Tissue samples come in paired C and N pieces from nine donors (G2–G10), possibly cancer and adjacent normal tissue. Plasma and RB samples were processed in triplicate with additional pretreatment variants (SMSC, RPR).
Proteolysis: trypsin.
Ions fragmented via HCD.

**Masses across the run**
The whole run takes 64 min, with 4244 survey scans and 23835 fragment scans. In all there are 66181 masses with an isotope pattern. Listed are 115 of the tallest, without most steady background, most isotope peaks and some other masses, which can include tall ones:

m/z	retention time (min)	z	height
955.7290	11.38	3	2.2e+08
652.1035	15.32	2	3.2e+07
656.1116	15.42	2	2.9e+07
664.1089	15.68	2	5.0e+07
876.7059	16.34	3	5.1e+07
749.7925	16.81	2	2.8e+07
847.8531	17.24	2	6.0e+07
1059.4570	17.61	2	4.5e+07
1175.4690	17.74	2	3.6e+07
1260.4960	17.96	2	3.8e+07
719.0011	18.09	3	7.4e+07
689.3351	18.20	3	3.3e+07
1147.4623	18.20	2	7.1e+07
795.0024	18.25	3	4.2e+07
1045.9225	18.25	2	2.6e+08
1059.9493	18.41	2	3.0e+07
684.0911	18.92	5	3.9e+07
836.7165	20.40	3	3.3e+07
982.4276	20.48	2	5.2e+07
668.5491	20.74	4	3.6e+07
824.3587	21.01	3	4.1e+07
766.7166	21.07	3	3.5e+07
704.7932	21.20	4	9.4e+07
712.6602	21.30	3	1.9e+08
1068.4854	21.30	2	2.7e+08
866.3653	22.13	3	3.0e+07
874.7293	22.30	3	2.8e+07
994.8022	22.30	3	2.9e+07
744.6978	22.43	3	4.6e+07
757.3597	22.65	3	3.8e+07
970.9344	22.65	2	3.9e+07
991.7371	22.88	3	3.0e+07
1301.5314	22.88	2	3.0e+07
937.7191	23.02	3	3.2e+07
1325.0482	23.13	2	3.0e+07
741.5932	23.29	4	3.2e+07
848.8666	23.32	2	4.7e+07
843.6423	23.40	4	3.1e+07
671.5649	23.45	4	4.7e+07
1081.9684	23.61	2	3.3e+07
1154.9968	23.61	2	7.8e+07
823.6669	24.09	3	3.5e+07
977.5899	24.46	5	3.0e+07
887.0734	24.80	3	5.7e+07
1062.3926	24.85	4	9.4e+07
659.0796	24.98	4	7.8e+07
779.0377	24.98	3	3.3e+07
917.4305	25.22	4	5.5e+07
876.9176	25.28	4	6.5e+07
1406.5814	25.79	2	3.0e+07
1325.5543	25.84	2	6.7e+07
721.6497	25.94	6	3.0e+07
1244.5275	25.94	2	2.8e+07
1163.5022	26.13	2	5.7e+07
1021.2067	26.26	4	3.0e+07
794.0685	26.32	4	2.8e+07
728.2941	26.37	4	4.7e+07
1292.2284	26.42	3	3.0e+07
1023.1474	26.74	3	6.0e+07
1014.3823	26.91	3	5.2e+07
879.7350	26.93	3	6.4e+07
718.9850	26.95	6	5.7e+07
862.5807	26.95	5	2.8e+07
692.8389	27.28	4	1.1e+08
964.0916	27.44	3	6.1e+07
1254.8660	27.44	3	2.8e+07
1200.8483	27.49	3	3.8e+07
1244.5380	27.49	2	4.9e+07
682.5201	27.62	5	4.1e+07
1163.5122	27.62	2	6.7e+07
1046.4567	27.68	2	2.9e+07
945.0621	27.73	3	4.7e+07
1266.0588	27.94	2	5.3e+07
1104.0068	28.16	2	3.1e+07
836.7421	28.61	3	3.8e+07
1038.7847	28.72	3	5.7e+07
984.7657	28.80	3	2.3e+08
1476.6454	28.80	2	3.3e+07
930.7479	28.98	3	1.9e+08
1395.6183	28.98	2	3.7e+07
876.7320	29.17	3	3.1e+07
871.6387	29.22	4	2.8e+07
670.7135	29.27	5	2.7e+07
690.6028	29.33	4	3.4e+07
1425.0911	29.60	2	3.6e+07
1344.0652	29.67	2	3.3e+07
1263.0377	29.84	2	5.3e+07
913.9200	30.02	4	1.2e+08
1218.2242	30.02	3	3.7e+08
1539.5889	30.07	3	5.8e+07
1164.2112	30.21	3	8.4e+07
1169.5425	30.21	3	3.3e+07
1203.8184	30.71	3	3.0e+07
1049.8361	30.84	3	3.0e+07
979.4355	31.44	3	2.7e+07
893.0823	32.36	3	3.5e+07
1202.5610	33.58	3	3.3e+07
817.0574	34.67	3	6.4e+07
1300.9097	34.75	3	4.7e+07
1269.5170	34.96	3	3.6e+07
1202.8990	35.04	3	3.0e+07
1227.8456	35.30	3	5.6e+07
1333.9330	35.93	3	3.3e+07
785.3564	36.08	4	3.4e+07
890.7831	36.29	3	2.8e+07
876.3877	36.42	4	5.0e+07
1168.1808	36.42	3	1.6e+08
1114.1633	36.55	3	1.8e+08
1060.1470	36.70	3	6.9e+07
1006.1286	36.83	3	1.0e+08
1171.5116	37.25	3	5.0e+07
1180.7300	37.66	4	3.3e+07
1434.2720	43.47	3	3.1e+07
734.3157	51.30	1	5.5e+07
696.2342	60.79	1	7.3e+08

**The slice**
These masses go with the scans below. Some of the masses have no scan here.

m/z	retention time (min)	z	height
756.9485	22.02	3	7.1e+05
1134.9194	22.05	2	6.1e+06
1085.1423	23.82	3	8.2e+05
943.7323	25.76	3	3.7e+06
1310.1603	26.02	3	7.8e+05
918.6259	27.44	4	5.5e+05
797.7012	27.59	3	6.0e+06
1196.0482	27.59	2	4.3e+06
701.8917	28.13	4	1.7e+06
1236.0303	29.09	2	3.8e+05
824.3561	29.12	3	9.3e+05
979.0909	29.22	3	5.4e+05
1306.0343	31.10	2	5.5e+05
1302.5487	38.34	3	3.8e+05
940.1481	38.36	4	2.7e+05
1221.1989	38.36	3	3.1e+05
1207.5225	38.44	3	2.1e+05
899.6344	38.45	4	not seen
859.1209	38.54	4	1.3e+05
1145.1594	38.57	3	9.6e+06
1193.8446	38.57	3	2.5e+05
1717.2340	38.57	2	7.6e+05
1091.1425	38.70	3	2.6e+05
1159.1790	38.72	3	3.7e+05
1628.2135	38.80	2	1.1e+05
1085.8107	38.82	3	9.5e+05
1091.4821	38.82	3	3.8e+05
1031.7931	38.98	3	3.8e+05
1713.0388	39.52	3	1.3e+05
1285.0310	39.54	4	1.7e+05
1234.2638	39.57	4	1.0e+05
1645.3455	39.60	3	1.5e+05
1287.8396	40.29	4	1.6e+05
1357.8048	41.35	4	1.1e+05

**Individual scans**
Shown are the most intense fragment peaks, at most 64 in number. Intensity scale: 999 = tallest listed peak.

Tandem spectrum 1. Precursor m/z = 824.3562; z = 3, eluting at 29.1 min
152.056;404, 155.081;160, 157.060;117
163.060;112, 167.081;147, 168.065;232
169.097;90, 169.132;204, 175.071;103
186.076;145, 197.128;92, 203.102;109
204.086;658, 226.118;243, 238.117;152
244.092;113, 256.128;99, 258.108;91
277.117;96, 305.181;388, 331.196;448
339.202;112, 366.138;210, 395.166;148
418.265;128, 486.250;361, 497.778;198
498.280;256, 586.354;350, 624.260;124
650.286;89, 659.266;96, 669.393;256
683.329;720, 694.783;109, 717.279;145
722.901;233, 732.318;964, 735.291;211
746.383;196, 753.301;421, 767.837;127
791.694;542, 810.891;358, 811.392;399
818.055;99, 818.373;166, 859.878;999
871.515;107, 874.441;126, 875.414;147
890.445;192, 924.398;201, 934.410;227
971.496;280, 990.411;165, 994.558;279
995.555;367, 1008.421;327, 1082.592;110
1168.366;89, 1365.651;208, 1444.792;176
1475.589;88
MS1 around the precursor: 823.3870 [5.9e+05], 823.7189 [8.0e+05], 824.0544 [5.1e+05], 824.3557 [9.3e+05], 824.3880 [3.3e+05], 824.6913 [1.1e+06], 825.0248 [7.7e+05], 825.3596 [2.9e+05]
Marked peaks: 305.181 = y3 +GTK, 418.265 = y4 +L, 586.354 = y6 +PA, 746.383 = y7 +C[+57.0215], 874.441 = y9 +GA, 971.496 = y10 +P, 486.250 = y10^2, 732.318 = y16^2, 767.837 = y17^2 +A, 859.878 = y19^2 +PS, 924.398 = y20^2 +E, 175.071 = b2 +SS, 624.260 = b7, 753.301 = b8 +E, 1008.421 = b11 +PSA, 1365.651 = y16-H3PO4, 683.329 = y16-H3PO4^2, 810.891 = y19-H3PO4^2, 875.414 = y20-H3PO4^2, 157.060 = b2-H2O, 244.092 = b3-H2O, 735.291 = b8-H2O, 990.411 = b11-H2O, 791.694 = p-H3PO4^3, 155.081 = int(PG), 169.097 = int(AP), 226.118 = int(APG), 238.117 = int(PSA-H2O), 256.128 = int(PSA), 258.108 = int(GAE), 339.202 = int(PALG), 811.392 = y19-H3PO4^2 iso1
Peptide call: SSSSFGAEPSAPGGGGS[+79.9663]PGAC[+57.0215]PALGTK, probability 0.90

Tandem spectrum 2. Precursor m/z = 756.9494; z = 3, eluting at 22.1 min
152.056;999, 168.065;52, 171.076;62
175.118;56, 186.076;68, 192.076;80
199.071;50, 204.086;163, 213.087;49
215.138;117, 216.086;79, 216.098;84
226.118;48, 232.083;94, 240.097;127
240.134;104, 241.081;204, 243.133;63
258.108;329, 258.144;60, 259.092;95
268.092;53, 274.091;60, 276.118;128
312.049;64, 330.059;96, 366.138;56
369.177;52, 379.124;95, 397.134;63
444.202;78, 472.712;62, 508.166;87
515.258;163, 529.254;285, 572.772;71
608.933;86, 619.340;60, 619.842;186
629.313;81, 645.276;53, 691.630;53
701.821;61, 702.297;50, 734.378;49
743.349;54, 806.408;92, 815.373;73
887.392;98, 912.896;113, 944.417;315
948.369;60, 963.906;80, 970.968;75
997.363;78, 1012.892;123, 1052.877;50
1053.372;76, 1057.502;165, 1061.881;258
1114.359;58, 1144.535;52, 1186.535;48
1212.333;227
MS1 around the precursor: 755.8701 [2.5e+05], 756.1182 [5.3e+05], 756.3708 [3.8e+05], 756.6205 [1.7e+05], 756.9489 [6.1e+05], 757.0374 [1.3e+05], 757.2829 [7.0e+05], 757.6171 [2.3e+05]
Marked peaks: 276.118 = y2 +EQ, 1212.333 = y9, 243.133 = b2 +LE, 629.313 = b5 +KEE, 887.392 = b7 +EE, 444.202 = b7^2, 944.417 = b8 +G, 472.712 = b8^2, 1057.502 = b9 +I, 529.254 = b9^2, 1144.535 = b10 +S, 572.772 = b10^2, 997.363 = b16^2, 1061.881 = b17^2 +E, 258.108 = y2-H2O, 259.092 = y2-NH3, 1114.359 = y9-H3PO4, 948.369 = b16-H3PO4^2, 1012.892 = b17-H3PO4^2, 1052.877 = b17-H2O^2, 1053.372 = b17-NH3^2, 215.138 = a2, 216.098 = int(SQ), 240.134 = int(EK-H2O), 258.144 = int(EK)
Peptide call: LEKEEEEGISQES[+79.9663]S[+79.9663]EEEQ, probability 0.85

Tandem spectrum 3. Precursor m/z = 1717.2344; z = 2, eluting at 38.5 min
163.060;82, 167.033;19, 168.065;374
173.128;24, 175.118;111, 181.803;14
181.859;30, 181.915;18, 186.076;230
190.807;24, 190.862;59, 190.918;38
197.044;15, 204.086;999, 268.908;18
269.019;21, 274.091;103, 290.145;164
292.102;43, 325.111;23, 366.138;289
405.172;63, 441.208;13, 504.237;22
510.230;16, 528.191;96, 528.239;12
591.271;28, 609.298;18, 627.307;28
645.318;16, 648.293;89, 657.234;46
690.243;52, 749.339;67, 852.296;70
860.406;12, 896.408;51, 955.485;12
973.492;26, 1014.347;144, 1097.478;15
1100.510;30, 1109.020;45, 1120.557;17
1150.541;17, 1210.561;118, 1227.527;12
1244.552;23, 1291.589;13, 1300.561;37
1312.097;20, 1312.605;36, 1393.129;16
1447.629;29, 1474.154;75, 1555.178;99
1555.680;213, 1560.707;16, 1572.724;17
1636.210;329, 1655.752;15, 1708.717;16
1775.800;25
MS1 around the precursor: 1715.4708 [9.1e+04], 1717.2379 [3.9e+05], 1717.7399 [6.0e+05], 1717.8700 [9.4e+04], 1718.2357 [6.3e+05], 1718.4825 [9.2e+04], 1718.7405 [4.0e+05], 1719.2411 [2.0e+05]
Marked peaks: 175.118 = y1 +R, 290.145 = y2 +D, 405.172 = y3 +D, 504.237 = y4 +V, 591.271 = y5 +S, 648.293 = y6 +G, 749.339 = y7 +T, 896.408 = y8 +F, 1097.478 = y10 +SN, 1244.552 = y11 +F, 1572.724 = y14 +SQL, 645.318 = b8, 860.406 = b10 +SQ, 973.492 = b11 +L, 1120.557 = b12 +F, 1227.527 = y11-NH3, 441.208 = b6-H2O, 528.239 = b7-H2O, 627.307 = b8-H2O, 955.485 = b11-H2O, 173.128 = a2, 168.065 = oxonium HexNAc-2H2O, 186.076 = oxonium HexNAc-H2O, 204.086 = oxonium HexNAc, 366.138 = oxonium HexHexNAc, 528.191 = oxonium Hex2HexNAc, 1109.020 = Y0^2, 1210.561 = Y1^2, 1312.097 = Y2^2, 1393.129 = Y3^2, 1474.154 = Y4^2, 1555.178 = Y5^2, 1312.605 = Y2^2 iso1, 1555.680 = Y5^2 iso1
Peptide call: SLGSGGSVSQLFSNFTGSVDDR, glycosylated (about 1216 Da of glycan, composition uncertain), probability 0.90

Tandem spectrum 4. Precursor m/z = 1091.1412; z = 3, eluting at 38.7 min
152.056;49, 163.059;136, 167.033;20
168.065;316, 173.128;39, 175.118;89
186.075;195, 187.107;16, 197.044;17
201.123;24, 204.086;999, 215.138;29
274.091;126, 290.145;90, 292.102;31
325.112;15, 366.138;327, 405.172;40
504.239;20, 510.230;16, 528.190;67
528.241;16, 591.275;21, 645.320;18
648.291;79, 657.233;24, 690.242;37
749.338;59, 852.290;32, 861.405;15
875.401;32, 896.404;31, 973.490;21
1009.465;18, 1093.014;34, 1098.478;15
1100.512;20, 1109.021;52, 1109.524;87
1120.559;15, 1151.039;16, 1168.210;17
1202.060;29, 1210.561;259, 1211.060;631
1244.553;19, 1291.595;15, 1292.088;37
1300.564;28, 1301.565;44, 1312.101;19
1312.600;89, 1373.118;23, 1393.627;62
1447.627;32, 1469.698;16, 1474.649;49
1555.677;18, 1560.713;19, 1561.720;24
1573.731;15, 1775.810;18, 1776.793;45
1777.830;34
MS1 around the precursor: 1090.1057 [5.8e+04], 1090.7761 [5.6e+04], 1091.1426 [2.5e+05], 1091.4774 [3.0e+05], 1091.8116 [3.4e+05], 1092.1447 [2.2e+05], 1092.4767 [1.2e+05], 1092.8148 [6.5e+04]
Marked peaks: 175.118 = y1 +R, 290.145 = y2 +D, 405.172 = y3 +D, 504.239 = y4 +V, 591.275 = y5 +S, 648.291 = y6 +G, 749.338 = y7 +T, 896.404 = y8 +F, 1244.553 = y11 +FSN, 201.123 = b2 +SL, 645.320 = b8, 973.490 = b11 +SQL, 1120.559 = b12 +F, 528.241 = b7-H2O, 173.128 = a2, 168.065 = oxonium HexNAc-2H2O, 186.075 = oxonium HexNAc-H2O, 204.086 = oxonium HexNAc, 366.138 = oxonium HexHexNAc, 528.190 = oxonium Hex2HexNAc, 1109.021 = Y0^2, 1210.561 = Y1^2, 1312.101 = Y2^2, 187.107 = int(SV), 1109.524 = Y0^2 iso1, 1211.060 = Y1^2 iso1
Peptide call: SLGSGGSVSQLFSNFTGSVDDR, glycosylated (about 1054 Da of glycan, composition uncertain), probability 0.90

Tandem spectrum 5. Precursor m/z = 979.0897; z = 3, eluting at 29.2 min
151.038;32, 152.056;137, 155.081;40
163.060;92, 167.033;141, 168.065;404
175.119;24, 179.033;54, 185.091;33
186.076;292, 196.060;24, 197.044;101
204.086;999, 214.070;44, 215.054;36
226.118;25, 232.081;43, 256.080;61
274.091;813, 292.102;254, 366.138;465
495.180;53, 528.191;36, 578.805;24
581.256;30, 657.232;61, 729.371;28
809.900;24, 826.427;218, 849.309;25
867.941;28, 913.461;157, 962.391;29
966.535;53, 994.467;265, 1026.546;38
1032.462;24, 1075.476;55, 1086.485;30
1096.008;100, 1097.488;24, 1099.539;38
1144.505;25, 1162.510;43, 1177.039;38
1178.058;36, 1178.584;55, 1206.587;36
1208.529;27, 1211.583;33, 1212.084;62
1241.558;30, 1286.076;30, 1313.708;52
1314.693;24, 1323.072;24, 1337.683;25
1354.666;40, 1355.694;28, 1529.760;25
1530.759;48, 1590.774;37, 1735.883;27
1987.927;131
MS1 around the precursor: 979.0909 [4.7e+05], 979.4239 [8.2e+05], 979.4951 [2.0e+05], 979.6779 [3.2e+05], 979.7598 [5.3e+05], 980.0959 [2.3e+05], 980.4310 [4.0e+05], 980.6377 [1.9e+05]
Marked peaks: -
Peptide call: unidentified

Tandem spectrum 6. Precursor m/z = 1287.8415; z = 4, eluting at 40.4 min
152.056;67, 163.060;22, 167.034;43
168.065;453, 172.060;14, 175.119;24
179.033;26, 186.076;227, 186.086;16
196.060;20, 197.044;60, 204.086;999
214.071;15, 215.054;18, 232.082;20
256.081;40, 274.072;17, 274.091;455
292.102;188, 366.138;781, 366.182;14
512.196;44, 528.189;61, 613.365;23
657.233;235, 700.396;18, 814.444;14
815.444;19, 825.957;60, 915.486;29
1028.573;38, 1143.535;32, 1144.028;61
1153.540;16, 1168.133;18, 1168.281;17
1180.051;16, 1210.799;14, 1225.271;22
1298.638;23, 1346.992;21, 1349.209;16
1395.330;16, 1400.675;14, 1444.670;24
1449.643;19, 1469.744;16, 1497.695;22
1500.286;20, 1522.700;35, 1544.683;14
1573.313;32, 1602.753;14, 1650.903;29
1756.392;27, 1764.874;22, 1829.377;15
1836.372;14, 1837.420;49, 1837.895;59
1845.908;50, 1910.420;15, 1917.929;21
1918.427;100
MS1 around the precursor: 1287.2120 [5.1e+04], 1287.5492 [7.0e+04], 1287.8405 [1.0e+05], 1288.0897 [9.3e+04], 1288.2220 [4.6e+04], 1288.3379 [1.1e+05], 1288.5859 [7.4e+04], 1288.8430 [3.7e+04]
Marked peaks: 175.119 = y1 +R, 613.365 = y5, 700.396 = y6 +S, 814.444 = y7 +N, 915.486 = y8 +T, 1028.573 = y9 +L, 1650.903 = y15, 825.957 = y15^2, 1469.744 = b13, 168.065 = oxonium HexNAc-2H2O, 186.076 = oxonium HexNAc-H2O, 204.086 = oxonium HexNAc, 274.091 = oxonium NeuAc-H2O, 292.102 = oxonium NeuAc, 366.138 = oxonium HexHexNAc, 512.196 = oxonium HexHexNAcFuc, 528.189 = oxonium Hex2HexNAc, 657.233 = oxonium HexHexNAcNeuAc, 1500.286 = Y1^2, 1573.313 = Y1+Fuc^2, 815.444 = y7 iso1
Peptide call: RSN[+2350.8304]YTPITNVPPEVTVLTNSPVELR at M+1, probability 0.90

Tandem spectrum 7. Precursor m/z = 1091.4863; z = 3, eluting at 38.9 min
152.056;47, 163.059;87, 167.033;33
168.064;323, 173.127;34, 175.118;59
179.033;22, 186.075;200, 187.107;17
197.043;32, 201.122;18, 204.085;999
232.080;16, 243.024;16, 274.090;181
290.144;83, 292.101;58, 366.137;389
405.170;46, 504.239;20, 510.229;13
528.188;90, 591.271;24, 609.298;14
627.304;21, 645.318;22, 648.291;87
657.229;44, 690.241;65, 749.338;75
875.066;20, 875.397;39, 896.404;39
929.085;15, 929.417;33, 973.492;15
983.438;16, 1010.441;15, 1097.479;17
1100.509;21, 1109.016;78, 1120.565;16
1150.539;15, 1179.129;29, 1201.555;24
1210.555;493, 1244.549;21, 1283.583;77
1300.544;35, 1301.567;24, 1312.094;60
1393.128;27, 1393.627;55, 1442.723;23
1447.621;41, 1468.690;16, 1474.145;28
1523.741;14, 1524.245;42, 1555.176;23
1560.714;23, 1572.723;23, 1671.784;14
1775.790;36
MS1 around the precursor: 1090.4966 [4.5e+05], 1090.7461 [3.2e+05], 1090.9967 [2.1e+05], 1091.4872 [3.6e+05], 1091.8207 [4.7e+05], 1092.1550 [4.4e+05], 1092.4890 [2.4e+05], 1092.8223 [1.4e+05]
Marked peaks: 175.118 = y1 +R, 290.144 = y2 +D, 405.170 = y3 +D, 504.239 = y4 +V, 591.271 = y5 +S, 648.291 = y6 +G, 749.338 = y7 +T, 896.404 = y8 +F, 1010.441 = y9 +N, 1097.479 = y10 +S, 1244.549 = y11 +F, 1572.723 = y14 +SQL, 1671.784 = y15 +V, 201.122 = b2 +SL, 645.318 = b8, 973.492 = b11 +SQL, 1120.565 = b12 +F, 1468.690 = b15 +SNF, 627.304 = b8-H2O, 173.127 = a2, 168.064 = oxonium HexNAc-2H2O, 186.075 = oxonium HexNAc-H2O, 204.085 = oxonium HexNAc, 366.137 = oxonium HexHexNAc, 528.188 = oxonium Hex2HexNAc, 875.066 = Y2^3, 929.085 = Y3^3, 1109.016 = Y0^2, 1210.555 = Y1^2, 1312.094 = Y2^2, 1393.128 = Y3^2, 1474.145 = Y4^2, 1555.176 = Y5^2, 187.107 = int(SV), 875.397 = Y2^3 iso1, 929.417 = Y3^3 iso1, 1393.627 = Y3^2 iso1
Peptide call: SLGSGGSVSQLFSNFTGSVDDR, glycosylated (about 1054 Da of glycan, composition uncertain), taking the precursor as the M+1 isotope peak, probability 0.90

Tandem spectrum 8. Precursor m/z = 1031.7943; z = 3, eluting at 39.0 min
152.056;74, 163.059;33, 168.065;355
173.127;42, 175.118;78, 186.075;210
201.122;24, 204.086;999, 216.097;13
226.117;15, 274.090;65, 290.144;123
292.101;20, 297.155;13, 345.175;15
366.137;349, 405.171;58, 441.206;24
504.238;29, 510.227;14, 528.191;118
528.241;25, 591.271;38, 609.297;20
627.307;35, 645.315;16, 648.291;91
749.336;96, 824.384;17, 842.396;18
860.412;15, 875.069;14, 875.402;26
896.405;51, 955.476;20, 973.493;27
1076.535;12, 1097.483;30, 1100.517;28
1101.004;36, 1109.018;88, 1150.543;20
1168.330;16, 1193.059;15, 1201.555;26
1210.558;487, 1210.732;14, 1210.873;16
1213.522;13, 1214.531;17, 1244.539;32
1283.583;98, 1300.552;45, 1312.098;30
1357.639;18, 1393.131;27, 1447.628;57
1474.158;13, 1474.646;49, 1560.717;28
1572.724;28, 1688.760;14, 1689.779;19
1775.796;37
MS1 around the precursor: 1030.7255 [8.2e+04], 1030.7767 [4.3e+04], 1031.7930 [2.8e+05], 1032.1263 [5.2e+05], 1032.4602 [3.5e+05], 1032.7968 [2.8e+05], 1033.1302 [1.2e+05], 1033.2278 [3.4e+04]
Marked peaks: 175.118 = y1 +R, 290.144 = y2 +D, 405.171 = y3 +D, 504.238 = y4 +V, 591.271 = y5 +S, 648.291 = y6 +G, 749.336 = y7 +T, 896.405 = y8 +F, 1097.483 = y10 +SN, 1244.539 = y11 +F, 1357.639 = y12 +L, 1572.724 = y14 +SQ, 201.122 = b2 +SL, 345.175 = b4 +GS, 645.315 = b8, 860.412 = b10 +SQ, 973.493 = b11 +L, 441.206 = b6-H2O, 528.241 = b7-H2O, 627.307 = b8-H2O, 842.396 = b10-H2O, 955.476 = b11-H2O, 173.127 = a2, 168.065 = oxonium HexNAc-2H2O, 186.075 = oxonium HexNAc-H2O, 204.086 = oxonium HexNAc, 366.137 = oxonium HexHexNAc, 528.191 = oxonium Hex2HexNAc, 875.069 = Y2^3, 1109.018 = Y0^2, 1210.558 = Y1^2, 1283.583 = Y1+Fuc^2, 1312.098 = Y2^2, 1393.131 = Y3^2, 1474.158 = Y4^2, 216.097 = int(SQ), 875.402 = Y2^3 iso1
Peptide call: SLGSGGSVSQLFSNFTGSVDDR, glycosylated (about 876 Da of glycan, composition uncertain), probability 0.90

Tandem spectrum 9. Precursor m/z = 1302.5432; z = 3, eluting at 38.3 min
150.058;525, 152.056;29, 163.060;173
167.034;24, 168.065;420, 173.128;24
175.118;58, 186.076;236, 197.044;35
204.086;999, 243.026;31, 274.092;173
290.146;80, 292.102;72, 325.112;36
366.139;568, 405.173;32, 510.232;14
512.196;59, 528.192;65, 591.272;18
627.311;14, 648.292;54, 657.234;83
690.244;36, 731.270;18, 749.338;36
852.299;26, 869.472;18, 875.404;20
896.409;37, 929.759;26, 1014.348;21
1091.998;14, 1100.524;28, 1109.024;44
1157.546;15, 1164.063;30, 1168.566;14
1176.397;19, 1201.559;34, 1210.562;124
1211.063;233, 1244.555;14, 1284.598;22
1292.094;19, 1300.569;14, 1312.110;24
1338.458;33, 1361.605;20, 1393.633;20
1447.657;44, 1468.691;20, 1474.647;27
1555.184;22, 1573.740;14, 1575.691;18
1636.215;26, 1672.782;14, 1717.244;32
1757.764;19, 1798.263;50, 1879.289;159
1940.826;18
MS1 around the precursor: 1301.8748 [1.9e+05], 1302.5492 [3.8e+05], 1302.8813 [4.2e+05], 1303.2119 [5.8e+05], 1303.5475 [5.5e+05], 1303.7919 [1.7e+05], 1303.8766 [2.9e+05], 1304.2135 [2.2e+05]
Marked peaks: 175.118 = y1 +R, 290.146 = y2 +D, 405.173 = y3 +D, 591.272 = y5 +SV, 648.292 = y6 +G, 749.338 = y7 +T, 896.409 = y8 +F, 1244.555 = y11 +FSN, 1468.691 = b15, 627.311 = b8-H2O, 173.128 = a2, 168.065 = oxonium HexNAc-2H2O, 186.076 = oxonium HexNAc-H2O, 204.086 = oxonium HexNAc, 366.139 = oxonium HexHexNAc, 512.196 = oxonium HexHexNAcFuc, 528.192 = oxonium Hex2HexNAc, 1109.024 = Y0^2, 1210.562 = Y1^2, 1312.110 = Y2^2, 1555.184 = Y5^2, 1211.063 = Y1^2 iso1
Peptide call: SLGSGGSVSQLFSNFTGSVDDR with an N-glycan of about 1687 Da, composition not settled, taking the precursor as the M+2 isotope peak, probability 0.90

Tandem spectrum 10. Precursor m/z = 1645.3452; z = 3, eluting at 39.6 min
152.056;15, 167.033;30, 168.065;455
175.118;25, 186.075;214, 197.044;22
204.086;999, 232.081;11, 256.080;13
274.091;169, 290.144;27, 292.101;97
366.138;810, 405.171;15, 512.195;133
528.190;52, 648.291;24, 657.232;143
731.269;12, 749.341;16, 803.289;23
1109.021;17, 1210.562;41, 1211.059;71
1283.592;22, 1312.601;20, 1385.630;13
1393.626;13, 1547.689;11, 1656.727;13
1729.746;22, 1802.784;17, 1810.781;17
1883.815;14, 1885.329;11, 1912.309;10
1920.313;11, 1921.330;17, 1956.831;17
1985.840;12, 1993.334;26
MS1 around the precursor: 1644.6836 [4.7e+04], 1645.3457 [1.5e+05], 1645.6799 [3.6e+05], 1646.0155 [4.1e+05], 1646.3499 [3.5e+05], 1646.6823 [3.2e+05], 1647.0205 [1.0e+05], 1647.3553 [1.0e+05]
Marked peaks: 175.118 = y1 +R, 290.144 = y2 +D, 405.171 = y3 +D, 648.291 = y6 +GSV, 749.341 = y7 +T, 168.065 = oxonium HexNAc-2H2O, 186.075 = oxonium HexNAc-H2O, 204.086 = oxonium HexNAc, 274.091 = oxonium NeuAc-H2O, 292.101 = oxonium NeuAc, 366.138 = oxonium HexHexNAc, 512.195 = oxonium HexHexNAcFuc, 528.190 = oxonium Hex2HexNAc, 657.232 = oxonium HexHexNAcNeuAc, 1109.021 = Y0^2, 1210.562 = Y1^2, 1283.592 = Y1+Fuc^2, 1211.059 = Y1^2 iso1
Peptide call: SLGSGGSVSQLFSN[+2715.9626]FTGSVDDR at M+1, probability 0.90

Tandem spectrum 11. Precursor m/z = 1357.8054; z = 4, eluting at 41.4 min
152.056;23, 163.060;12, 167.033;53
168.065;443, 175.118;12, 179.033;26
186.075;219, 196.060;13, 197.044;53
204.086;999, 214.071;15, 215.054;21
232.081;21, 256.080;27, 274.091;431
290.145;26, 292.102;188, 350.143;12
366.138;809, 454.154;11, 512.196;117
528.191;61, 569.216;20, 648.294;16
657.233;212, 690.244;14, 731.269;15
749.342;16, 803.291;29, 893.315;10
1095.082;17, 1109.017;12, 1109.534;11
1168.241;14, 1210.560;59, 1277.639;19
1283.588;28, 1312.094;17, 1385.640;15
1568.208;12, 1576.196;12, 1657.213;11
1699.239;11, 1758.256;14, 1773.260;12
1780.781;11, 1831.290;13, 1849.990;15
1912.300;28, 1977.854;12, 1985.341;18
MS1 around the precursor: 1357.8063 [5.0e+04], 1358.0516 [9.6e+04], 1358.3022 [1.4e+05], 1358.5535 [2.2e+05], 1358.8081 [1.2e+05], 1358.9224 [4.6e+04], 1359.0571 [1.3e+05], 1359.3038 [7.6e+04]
Marked peaks: -
Peptide call: none found

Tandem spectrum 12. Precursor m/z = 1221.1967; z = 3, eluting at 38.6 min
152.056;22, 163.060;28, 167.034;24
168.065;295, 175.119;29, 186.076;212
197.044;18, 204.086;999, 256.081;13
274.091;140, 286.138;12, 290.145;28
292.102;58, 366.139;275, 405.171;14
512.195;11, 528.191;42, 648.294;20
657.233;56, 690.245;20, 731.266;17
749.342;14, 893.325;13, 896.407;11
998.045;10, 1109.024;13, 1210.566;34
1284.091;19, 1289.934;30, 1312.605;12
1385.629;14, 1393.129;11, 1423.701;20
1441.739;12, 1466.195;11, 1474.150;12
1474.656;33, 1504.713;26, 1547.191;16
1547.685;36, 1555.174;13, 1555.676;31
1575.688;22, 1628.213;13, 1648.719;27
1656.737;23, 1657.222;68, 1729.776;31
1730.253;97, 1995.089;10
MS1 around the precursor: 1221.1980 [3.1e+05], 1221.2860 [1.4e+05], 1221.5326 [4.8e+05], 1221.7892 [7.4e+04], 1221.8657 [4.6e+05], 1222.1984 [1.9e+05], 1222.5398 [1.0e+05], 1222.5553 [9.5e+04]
Marked peaks: 175.119 = y1 +R, 290.145 = y2 +D, 405.171 = y3 +D, 648.294 = y6 +GSV, 749.342 = y7 +T, 896.407 = y8 +F, 168.065 = oxonium HexNAc-2H2O, 186.076 = oxonium HexNAc-H2O, 204.086 = oxonium HexNAc, 366.139 = oxonium HexHexNAc, 512.195 = oxonium HexHexNAcFuc, 528.191 = oxonium Hex2HexNAc, 1109.024 = Y0^2, 1210.566 = Y1^2, 1393.129 = Y3^2, 1474.150 = Y4^2, 1555.174 = Y5^2, 1474.656 = Y4^2 iso1, 1555.676 = Y5^2 iso1
Peptide call: SLGSGGSVSQLFSNFTGSVDDR with an N-glycan of about 1445 Da, composition not settled, probability 0.90

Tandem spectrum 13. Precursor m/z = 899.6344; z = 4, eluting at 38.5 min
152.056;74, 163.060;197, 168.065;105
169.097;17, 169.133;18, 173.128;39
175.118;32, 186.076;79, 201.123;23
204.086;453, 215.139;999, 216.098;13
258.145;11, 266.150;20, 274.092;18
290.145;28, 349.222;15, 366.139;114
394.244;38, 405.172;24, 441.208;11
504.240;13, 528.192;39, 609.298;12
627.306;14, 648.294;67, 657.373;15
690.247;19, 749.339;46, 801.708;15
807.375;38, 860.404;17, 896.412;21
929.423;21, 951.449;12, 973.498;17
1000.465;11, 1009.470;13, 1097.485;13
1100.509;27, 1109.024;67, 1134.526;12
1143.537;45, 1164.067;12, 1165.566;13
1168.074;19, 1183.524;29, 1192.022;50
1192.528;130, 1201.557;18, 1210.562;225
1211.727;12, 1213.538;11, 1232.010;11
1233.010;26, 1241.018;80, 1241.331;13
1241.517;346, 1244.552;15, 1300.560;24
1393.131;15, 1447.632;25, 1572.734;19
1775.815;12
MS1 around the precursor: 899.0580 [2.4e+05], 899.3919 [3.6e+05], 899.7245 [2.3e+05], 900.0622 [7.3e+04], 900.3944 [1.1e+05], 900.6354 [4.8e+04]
Marked peaks: 175.118 = y1 +R, 290.145 = y2 +D, 405.172 = y3 +D, 504.240 = y4 +V, 648.294 = y6 +GS, 749.339 = y7 +T, 896.412 = y8 +F, 1097.485 = y10 +SN, 1244.552 = y11 +F, 1572.734 = y14 +SQL, 201.123 = b2 +SL, 258.145 = b3 +G, 860.404 = b10, 973.498 = b11 +L, 441.208 = b6-H2O, 627.306 = b8-H2O, 173.128 = a2, 168.065 = oxonium HexNAc-2H2O, 186.076 = oxonium HexNAc-H2O, 204.086 = oxonium HexNAc, 366.139 = oxonium HexHexNAc, 528.192 = oxonium Hex2HexNAc, 807.375 = Y1^3, 1109.024 = Y0^2, 1210.562 = Y1^2, 1393.131 = Y3^2
Peptide call: SLGSGGSVSQLFSN[+1378.4757]FTGSVDDR, probability 0.90

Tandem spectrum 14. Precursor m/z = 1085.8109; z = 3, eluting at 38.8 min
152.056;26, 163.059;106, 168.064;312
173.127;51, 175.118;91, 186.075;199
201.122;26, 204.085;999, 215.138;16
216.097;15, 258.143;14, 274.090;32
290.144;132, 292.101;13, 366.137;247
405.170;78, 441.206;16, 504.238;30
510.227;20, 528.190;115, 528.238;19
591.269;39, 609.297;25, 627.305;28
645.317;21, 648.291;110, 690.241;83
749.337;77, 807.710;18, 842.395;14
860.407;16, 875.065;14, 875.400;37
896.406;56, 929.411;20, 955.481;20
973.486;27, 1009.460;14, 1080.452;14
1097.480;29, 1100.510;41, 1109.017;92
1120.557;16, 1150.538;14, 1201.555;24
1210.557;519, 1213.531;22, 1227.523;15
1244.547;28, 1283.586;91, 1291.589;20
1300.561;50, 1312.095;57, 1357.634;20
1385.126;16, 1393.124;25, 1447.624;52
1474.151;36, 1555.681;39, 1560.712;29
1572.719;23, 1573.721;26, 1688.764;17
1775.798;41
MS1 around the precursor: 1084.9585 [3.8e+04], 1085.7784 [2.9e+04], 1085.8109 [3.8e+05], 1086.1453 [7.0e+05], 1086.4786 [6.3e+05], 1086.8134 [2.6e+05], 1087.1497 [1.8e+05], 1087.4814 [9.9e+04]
Marked peaks: 175.118 = y1 +R, 290.144 = y2 +D, 405.170 = y3 +D, 504.238 = y4 +V, 591.269 = y5 +S, 648.291 = y6 +G, 749.337 = y7 +T, 896.406 = y8 +F, 1097.480 = y10 +SN, 1244.547 = y11 +F, 1357.634 = y12 +L, 1572.719 = y14 +SQ, 201.122 = b2 +SL, 258.143 = b3 +G, 645.317 = b8, 860.407 = b10 +SQ, 973.486 = b11 +L, 1120.557 = b12 +F, 1080.452 = y10-NH3, 1227.523 = y11-NH3, 1555.681 = y14-NH3, 441.206 = b6-H2O, 528.238 = b7-H2O, 627.305 = b8-H2O, 842.395 = b10-H2O, 955.481 = b11-H2O, 173.127 = a2, 168.064 = oxonium HexNAc-2H2O, 186.075 = oxonium HexNAc-H2O, 204.085 = oxonium HexNAc, 366.137 = oxonium HexHexNAc, 528.190 = oxonium Hex2HexNAc, 875.065 = Y2^3, 1109.017 = Y0^2, 1210.557 = Y1^2, 1283.586 = Y1+Fuc^2, 1312.095 = Y2^2, 1385.126 = Y2+Fuc^2, 1393.124 = Y3^2, 1474.151 = Y4^2, 216.097 = int(SQ), 875.400 = Y2^3 iso1, 1573.721 = y14 iso1
Peptide call: SLGSGGSVSQLFSNFTGSVDDR plus an N-glycan near 1038 Da; its composition is open, probability 0.90

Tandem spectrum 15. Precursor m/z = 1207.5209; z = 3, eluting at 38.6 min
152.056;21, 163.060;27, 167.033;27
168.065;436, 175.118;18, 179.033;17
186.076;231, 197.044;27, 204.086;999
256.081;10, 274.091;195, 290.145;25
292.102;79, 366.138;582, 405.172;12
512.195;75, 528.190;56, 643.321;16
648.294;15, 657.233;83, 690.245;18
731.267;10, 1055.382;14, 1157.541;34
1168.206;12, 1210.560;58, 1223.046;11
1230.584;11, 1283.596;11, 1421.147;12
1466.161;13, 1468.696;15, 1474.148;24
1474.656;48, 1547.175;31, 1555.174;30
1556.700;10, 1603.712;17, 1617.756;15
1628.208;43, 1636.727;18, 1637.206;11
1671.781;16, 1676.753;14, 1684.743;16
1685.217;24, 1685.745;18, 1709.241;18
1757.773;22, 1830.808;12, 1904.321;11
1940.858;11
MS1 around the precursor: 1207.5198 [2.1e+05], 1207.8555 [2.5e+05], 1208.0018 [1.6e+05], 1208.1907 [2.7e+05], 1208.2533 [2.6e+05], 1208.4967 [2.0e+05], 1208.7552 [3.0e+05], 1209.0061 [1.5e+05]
Marked peaks: 175.118 = y1 +R, 290.145 = y2 +D, 405.172 = y3 +D, 648.294 = y6 +GSV, 1671.781 = y15, 1468.696 = b15, 168.065 = oxonium HexNAc-2H2O, 186.076 = oxonium HexNAc-H2O, 204.086 = oxonium HexNAc, 366.138 = oxonium HexHexNAc, 512.195 = oxonium HexHexNAcFuc, 528.190 = oxonium Hex2HexNAc, 1210.560 = Y1^2, 1283.596 = Y1+Fuc^2, 1474.148 = Y4^2, 1555.174 = Y5^2, 1474.656 = Y4^2 iso1
Peptide call: SLGSGGSVSQLFSNFTGSVDDR, glycosylated (about 1404 Da of glycan, composition uncertain), probability 0.90

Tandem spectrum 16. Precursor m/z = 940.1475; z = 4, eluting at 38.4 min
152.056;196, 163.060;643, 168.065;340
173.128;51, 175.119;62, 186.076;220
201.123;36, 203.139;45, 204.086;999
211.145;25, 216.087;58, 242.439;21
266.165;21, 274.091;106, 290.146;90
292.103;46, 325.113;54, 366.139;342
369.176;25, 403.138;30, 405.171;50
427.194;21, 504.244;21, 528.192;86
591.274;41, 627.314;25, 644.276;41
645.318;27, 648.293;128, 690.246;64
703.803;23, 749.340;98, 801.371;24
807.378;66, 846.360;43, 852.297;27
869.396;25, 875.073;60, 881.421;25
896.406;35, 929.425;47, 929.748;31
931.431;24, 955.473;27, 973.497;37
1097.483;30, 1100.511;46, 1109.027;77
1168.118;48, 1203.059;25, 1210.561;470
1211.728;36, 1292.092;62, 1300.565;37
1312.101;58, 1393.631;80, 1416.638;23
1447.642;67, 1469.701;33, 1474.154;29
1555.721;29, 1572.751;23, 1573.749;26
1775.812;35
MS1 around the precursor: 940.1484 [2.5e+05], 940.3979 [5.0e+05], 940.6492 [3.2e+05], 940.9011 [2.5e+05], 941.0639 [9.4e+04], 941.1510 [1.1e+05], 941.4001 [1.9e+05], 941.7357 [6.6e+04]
Marked peaks: 175.119 = y1 +R, 290.146 = y2 +D, 405.171 = y3 +D, 504.244 = y4 +V, 591.274 = y5 +S, 648.293 = y6 +G, 749.340 = y7 +T, 896.406 = y8 +F, 1097.483 = y10 +SN, 201.123 = b2 +SL, 645.318 = b8, 973.497 = b11 +SQL, 627.314 = b8-H2O, 955.473 = b11-H2O, 173.128 = a2, 168.065 = oxonium HexNAc-2H2O, 186.076 = oxonium HexNAc-H2O, 204.086 = oxonium HexNAc, 366.139 = oxonium HexHexNAc, 528.192 = oxonium Hex2HexNAc, 807.378 = Y1^3, 875.073 = Y2^3, 1109.027 = Y0^2, 1210.561 = Y1^2, 1312.101 = Y2^2, 1474.154 = Y4^2
Peptide call: SLGSGGSVSQLFSNFTGSVDDR plus an N-glycan near 1541 Da; its composition is open, probability 0.90

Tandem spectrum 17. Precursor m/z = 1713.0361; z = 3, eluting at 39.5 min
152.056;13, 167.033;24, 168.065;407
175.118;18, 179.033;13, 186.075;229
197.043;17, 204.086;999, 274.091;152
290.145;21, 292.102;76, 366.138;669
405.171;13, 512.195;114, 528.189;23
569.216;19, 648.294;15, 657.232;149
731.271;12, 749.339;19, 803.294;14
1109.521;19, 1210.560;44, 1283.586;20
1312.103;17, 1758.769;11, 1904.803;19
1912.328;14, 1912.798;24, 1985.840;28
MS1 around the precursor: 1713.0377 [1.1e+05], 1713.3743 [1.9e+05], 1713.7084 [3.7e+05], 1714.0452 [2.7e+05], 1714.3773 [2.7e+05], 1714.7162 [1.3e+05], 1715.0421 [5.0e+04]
Marked peaks: 175.118 = y1 +R, 290.145 = y2 +D, 405.171 = y3 +D, 648.294 = y6 +GSV, 749.339 = y7 +T, 168.065 = oxonium HexNAc-2H2O, 186.075 = oxonium HexNAc-H2O, 204.086 = oxonium HexNAc, 274.091 = oxonium NeuAc-H2O, 292.102 = oxonium NeuAc, 366.138 = oxonium HexHexNAc, 512.195 = oxonium HexHexNAcFuc, 528.189 = oxonium Hex2HexNAc, 657.232 = oxonium HexHexNAcNeuAc, 1210.560 = Y1^2, 1283.586 = Y1+Fuc^2, 1312.103 = Y2^2
Peptide call: SLGSGGSVSQLFSN[+2919.0419]FTGSVDDR at M+1, probability 0.90

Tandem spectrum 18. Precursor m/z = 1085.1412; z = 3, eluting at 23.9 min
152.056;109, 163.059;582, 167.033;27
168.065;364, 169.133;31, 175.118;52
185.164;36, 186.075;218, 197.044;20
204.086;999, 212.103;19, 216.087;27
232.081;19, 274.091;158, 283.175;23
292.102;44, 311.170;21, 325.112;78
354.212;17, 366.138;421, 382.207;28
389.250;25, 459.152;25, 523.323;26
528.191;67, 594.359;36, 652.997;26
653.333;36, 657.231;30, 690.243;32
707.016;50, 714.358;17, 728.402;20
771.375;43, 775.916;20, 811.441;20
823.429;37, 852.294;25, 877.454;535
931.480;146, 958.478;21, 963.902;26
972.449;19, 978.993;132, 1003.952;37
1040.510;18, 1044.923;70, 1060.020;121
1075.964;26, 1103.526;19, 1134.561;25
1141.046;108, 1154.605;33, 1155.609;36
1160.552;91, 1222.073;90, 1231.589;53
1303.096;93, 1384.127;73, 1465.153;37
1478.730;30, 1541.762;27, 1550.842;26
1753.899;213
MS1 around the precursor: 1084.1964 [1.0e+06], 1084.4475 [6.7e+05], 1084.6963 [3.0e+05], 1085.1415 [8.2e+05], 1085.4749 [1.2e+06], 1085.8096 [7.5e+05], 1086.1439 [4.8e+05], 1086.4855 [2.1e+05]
Marked peaks: 175.118 = y1 +R, 389.250 = y3 +TI, 728.402 = y6 +PNQ, 523.323 = b6, 594.359 = b7 +A, 823.429 = b10 +GGD, 185.164 = a2, 168.065 = oxonium HexNAc-2H2O, 186.075 = oxonium HexNAc-H2O, 204.086 = oxonium HexNAc, 366.138 = oxonium HexHexNAc, 528.191 = oxonium Hex2HexNAc, 652.997 = Y2^3, 707.016 = Y3^3, 775.916 = Y0^2, 877.454 = Y1^2, 978.993 = Y2^2, 1060.020 = Y3^2, 1141.046 = Y4^2, 1222.073 = Y5^2, 1753.899 = Y1, 212.103 = int(PN), 311.170 = int(VGGP), 382.207 = int(PVAGG), 653.333 = Y2^3 iso1
Peptide call: LVGGPVAGGDPNQTIR carrying about 1703 Da of N-glycan of unsettled composition, probability 0.90

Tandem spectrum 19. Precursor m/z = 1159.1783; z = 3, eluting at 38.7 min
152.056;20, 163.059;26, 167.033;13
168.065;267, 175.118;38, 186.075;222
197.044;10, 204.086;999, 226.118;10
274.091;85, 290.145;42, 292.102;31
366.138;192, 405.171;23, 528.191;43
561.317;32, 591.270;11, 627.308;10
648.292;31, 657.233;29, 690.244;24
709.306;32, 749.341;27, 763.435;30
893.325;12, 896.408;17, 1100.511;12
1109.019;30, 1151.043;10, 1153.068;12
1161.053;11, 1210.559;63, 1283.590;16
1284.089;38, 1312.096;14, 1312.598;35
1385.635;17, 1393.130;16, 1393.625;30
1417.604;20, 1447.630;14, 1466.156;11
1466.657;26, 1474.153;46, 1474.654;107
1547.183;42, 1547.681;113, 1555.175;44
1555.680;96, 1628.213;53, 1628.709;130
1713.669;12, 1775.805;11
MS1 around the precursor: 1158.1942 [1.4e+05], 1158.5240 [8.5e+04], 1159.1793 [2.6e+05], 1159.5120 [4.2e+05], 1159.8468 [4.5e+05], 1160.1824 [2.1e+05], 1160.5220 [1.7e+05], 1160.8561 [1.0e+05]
Marked peaks: 175.118 = y1 +R, 290.145 = y2 +D, 405.171 = y3 +D, 591.270 = y5 +SV, 648.292 = y6 +G, 749.341 = y7 +T, 896.408 = y8 +F, 627.308 = b8-H2O, 168.065 = oxonium HexNAc-2H2O, 186.075 = oxonium HexNAc-H2O, 204.086 = oxonium HexNAc, 366.138 = oxonium HexHexNAc, 528.191 = oxonium Hex2HexNAc, 1109.019 = Y0^2, 1210.559 = Y1^2, 1312.096 = Y2^2, 1393.130 = Y3^2, 1474.153 = Y4^2, 1555.175 = Y5^2, 1312.598 = Y2^2 iso1, 1393.625 = Y3^2 iso1, 1474.654 = Y4^2 iso1, 1555.680 = Y5^2 iso1
Peptide call: SLGSGGSVSQLFSNFTGSVDDR carrying about 1257 Da of N-glycan of unsettled composition, taking the precursor as the M+1 isotope peak, probability 0.90

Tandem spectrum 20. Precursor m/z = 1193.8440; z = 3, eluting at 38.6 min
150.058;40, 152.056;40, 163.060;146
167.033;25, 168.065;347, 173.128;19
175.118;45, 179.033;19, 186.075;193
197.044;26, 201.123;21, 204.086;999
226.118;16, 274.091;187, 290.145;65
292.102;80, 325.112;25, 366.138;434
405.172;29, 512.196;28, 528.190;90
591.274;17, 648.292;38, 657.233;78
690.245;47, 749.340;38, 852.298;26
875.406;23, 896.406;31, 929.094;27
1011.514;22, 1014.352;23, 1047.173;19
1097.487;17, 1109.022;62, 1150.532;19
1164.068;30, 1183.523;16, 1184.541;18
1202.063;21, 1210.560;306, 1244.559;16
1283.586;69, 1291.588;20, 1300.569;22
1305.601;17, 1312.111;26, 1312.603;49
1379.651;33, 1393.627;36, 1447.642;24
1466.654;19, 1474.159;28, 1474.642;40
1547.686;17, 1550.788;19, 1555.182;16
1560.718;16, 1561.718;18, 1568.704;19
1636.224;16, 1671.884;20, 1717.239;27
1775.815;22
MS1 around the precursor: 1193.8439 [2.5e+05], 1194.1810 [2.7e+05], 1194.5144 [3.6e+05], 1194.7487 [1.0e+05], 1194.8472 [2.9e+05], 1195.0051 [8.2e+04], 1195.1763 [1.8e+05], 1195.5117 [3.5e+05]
Marked peaks: 175.118 = y1 +R, 290.145 = y2 +D, 405.172 = y3 +D, 591.274 = y5 +SV, 648.292 = y6 +G, 749.340 = y7 +T, 896.406 = y8 +F, 1097.487 = y10 +SN, 1244.559 = y11 +F, 201.123 = b2 +SL, 173.128 = a2, 168.065 = oxonium HexNAc-2H2O, 186.075 = oxonium HexNAc-H2O, 204.086 = oxonium HexNAc, 366.138 = oxonium HexHexNAc, 512.196 = oxonium HexHexNAcFuc, 528.190 = oxonium Hex2HexNAc, 929.094 = Y3^3, 1109.022 = Y0^2, 1210.560 = Y1^2, 1283.586 = Y1+Fuc^2, 1312.111 = Y2^2, 1474.159 = Y4^2, 1555.182 = Y5^2, 1312.603 = Y2^2 iso1
Peptide call: SLGSGGSVSQLFSNFTGSVDDR plus an N-glycan near 1362 Da; its composition is open, probability 0.90

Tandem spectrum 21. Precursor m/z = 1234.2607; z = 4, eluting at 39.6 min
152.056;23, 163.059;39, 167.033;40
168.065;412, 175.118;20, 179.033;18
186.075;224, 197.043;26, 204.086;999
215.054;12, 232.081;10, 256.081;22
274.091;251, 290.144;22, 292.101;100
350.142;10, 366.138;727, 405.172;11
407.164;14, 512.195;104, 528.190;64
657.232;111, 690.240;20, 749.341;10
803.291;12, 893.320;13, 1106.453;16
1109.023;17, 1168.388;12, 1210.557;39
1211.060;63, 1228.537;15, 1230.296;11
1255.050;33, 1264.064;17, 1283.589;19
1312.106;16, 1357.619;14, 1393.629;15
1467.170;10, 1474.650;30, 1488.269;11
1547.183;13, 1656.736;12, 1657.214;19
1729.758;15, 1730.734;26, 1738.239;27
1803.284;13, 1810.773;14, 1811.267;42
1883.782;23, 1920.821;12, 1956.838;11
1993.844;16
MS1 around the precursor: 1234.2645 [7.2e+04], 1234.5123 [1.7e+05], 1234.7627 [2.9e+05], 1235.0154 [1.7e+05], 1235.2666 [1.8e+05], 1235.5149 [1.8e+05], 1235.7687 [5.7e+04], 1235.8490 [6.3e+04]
Marked peaks: 175.118 = y1 +R, 290.144 = y2 +D, 405.172 = y3 +D, 749.341 = y7, 168.065 = oxonium HexNAc-2H2O, 186.075 = oxonium HexNAc-H2O, 204.086 = oxonium HexNAc, 274.091 = oxonium NeuAc-H2O, 292.101 = oxonium NeuAc, 366.138 = oxonium HexHexNAc, 512.195 = oxonium HexHexNAcFuc, 528.190 = oxonium Hex2HexNAc, 657.232 = oxonium HexHexNAcNeuAc, 1109.023 = Y0^2, 1210.557 = Y1^2, 1283.589 = Y1+Fuc^2, 1312.106 = Y2^2, 1211.060 = Y1^2 iso1
Peptide call: SLGSGGSVSQLFSN[+2715.9626]FTGSVDDR at M+1, probability 0.90

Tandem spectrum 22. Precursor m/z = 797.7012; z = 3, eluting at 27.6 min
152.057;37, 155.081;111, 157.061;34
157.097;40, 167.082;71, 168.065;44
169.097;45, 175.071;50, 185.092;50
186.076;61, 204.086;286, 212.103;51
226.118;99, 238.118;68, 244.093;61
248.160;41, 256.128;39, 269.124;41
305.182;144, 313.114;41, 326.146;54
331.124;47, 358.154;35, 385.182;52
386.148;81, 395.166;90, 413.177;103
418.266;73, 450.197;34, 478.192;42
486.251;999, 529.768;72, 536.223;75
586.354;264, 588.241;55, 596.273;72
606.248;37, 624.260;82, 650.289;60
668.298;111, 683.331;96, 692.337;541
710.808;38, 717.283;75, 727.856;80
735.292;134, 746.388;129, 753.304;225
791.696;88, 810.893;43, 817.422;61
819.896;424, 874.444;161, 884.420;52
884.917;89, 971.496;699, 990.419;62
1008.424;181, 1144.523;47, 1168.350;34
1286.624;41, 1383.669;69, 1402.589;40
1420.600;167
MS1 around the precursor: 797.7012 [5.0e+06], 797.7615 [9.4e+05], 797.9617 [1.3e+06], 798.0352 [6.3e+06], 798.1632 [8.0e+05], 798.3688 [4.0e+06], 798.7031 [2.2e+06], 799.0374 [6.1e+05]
Against scan 1, the neutral mass is about 79.97 Da lighter. Shared peaks include that scan's b11, y3, y4, y6, y7, y9, y10 and y10^2. Shifted by that mass, divided by the ion's charge: that scan's y16^2 to 692.337, y17^2 to 727.856, y19^2 to 819.896, y20^2 to 884.420.
Marked peaks: 248.160 = y2 +TK, 305.182 = y3 +G, 418.266 = y4 +L, 586.354 = y6 +PA, 746.388 = y7 +C[+57.0215], 817.422 = y8 +A, 874.444 = y9 +G, 971.496 = y10 +P, 486.251 = y10^2, 529.768 = y11^2 +S, 1286.624 = y15, 1383.669 = y16 +P, 692.337 = y16^2, 727.856 = y17^2 +A, 819.896 = y19^2 +PS, 884.420 = y20^2 +E, 175.071 = b2 +SS, 624.260 = b7, 753.304 = b8 +E, 1008.424 = b11 +PSA, 1420.600 = b17, 683.331 = y16-H2O^2, 810.893 = y19-H2O^2, 157.061 = b2-H2O, 244.093 = b3-H2O, 331.124 = b4-H2O, 478.192 = b5-H2O, 606.248 = b7-H2O, 735.292 = b8-H2O, 990.419 = b11-H2O, 1402.589 = b17-H2O, 791.696 = p-H2O^3, 155.081 = int(PG), 157.097 = int(PS-CO), 167.082 = int(PS-H2O), 169.097 = int(AP), 185.092 = int(PS), 212.103 = int(PGG), 226.118 = int(APG), 238.118 = int(PSA-H2O), 256.128 = int(PSA), 269.124 = int(PGGG), 326.146 = int(PGGGG), 386.148 = int(PGAC[+57.0215]), 413.177 = int(PGGGGS), 884.917 = y20^2 iso1
Peptide call: SSSSFGAEPSAPGGGGSPGAC[+57.0215]PALGTK, probability 0.99

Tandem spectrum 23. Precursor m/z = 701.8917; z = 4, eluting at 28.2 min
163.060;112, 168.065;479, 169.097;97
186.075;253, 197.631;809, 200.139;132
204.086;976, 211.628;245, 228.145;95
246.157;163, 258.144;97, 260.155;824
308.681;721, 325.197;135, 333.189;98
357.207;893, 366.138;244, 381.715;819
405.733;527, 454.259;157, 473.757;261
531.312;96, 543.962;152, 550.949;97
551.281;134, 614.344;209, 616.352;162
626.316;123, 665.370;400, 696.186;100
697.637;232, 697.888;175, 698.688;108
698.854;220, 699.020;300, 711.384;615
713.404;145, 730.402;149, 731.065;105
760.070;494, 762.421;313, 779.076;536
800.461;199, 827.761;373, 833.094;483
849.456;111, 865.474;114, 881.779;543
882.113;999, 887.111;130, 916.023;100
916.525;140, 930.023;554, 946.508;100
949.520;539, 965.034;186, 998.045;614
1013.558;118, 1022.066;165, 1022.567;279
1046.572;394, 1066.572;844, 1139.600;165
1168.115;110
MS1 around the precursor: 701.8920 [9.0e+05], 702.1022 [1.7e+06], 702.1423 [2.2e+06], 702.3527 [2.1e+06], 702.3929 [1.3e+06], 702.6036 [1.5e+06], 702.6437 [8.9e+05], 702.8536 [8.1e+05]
Marked peaks: 665.370 = y7, 333.189 = y7^2, 762.421 = y8 +P, 381.715 = y8^2, 849.456 = y9 +S, 946.508 = y10 +P, 473.757 = y10^2, 865.474 = y18^2, 949.520 = y20^2 +PA, 998.045 = y21^2 +P, 1046.572 = y22^2 +P, 730.402 = y23^3 +P, 228.145 = b2 +AR, 325.197 = b3 +P, 211.628 = b4^2 +P, 260.155 = b5^2 +P, 616.352 = b6 +P, 308.681 = b6^2, 713.404 = b7 +P, 357.207 = b7^2, 405.733 = b8^2 +P, 454.259 = b9^2 +P, 930.023 = b19^2, 1022.066 = b21^2 +PS, 1013.558 = b21-NH3^2, 697.637 = p-NH3^4, 169.097 = int(PA), 697.888 = p-NH3^4 iso1, 1022.567 = b21^2 iso1
Peptide call: ARPPPPPPPPAPPRPPPAAPSPPAAPGPR, probability 0.90

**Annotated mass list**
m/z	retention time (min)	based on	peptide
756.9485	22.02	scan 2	LEKEEEEGISQES[+79.9663]S[+79.9663]EEEQ
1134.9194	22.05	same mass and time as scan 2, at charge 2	LEKEEEEGISQES[+79.9663]S[+79.9663]EEEQ
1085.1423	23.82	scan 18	LVGGPVAGGDPNQTIR plus an N-glycan near 1703 Da; its composition is open
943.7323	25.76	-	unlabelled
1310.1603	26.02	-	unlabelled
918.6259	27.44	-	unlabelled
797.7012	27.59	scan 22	SSSSFGAEPSAPGGGGSPGAC[+57.0215]PALGTK
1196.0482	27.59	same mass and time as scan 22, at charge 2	SSSSFGAEPSAPGGGGSPGAC[+57.0215]PALGTK
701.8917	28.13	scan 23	ARPPPPPPPPAPPRPPPAAPSPPAAPGPR
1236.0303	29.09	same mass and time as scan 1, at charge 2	SSSSFGAEPSAPGGGGS[+79.9663]PGAC[+57.0215]PALGTK
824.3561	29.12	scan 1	SSSSFGAEPSAPGGGGS[+79.9663]PGAC[+57.0215]PALGTK
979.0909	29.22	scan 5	unlabelled
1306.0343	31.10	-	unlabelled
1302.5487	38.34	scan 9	SLGSGGSVSQLFSNFTGSVDDR, glycosylated (about 1687 Da of glycan, composition uncertain), taking the precursor as the M+2 isotope peak
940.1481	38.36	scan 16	SLGSGGSVSQLFSNFTGSVDDR, glycosylated (about 1541 Da of glycan, composition uncertain)
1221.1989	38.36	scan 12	SLGSGGSVSQLFSNFTGSVDDR, glycosylated (about 1445 Da of glycan, composition uncertain)
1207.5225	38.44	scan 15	SLGSGGSVSQLFSNFTGSVDDR with an N-glycan of about 1404 Da, composition not settled
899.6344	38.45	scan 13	SLGSGGSVSQLFSN[+1378.4757]FTGSVDDR
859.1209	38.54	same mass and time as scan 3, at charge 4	SLGSGGSVSQLFSNFTGSVDDR plus an N-glycan near 1216 Da; its composition is open
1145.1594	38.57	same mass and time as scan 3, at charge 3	SLGSGGSVSQLFSNFTGSVDDR, glycosylated (about 1216 Da of glycan, composition uncertain)
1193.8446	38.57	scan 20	SLGSGGSVSQLFSNFTGSVDDR carrying about 1362 Da of N-glycan of unsettled composition
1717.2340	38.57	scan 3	SLGSGGSVSQLFSNFTGSVDDR, glycosylated (about 1216 Da of glycan, composition uncertain)
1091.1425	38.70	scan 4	SLGSGGSVSQLFSNFTGSVDDR, glycosylated (about 1054 Da of glycan, composition uncertain)
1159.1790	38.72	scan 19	SLGSGGSVSQLFSNFTGSVDDR, glycosylated (about 1257 Da of glycan, composition uncertain), taking the precursor as the M+1 isotope peak
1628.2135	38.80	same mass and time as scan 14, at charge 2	SLGSGGSVSQLFSNFTGSVDDR carrying about 1038 Da of N-glycan of unsettled composition
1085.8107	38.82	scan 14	SLGSGGSVSQLFSNFTGSVDDR with an N-glycan of about 1038 Da, composition not settled
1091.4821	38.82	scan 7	SLGSGGSVSQLFSNFTGSVDDR plus an N-glycan near 1054 Da; its composition is open, taking the precursor as the M+1 isotope peak
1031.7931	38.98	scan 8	SLGSGGSVSQLFSNFTGSVDDR carrying about 876 Da of N-glycan of unsettled composition
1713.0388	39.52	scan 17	SLGSGGSVSQLFSN[+2919.0419]FTGSVDDR at M+1
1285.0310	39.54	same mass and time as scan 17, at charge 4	SLGSGGSVSQLFSN[+2919.0419]FTGSVDDR at M+1
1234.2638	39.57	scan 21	SLGSGGSVSQLFSN[+2715.9626]FTGSVDDR at M+1
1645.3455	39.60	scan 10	SLGSGGSVSQLFSN[+2715.9626]FTGSVDDR at M+1
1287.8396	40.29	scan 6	RSN[+2350.8304]YTPITNVPPEVTVLTNSPVELR at M+1
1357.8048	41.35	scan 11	unlabelled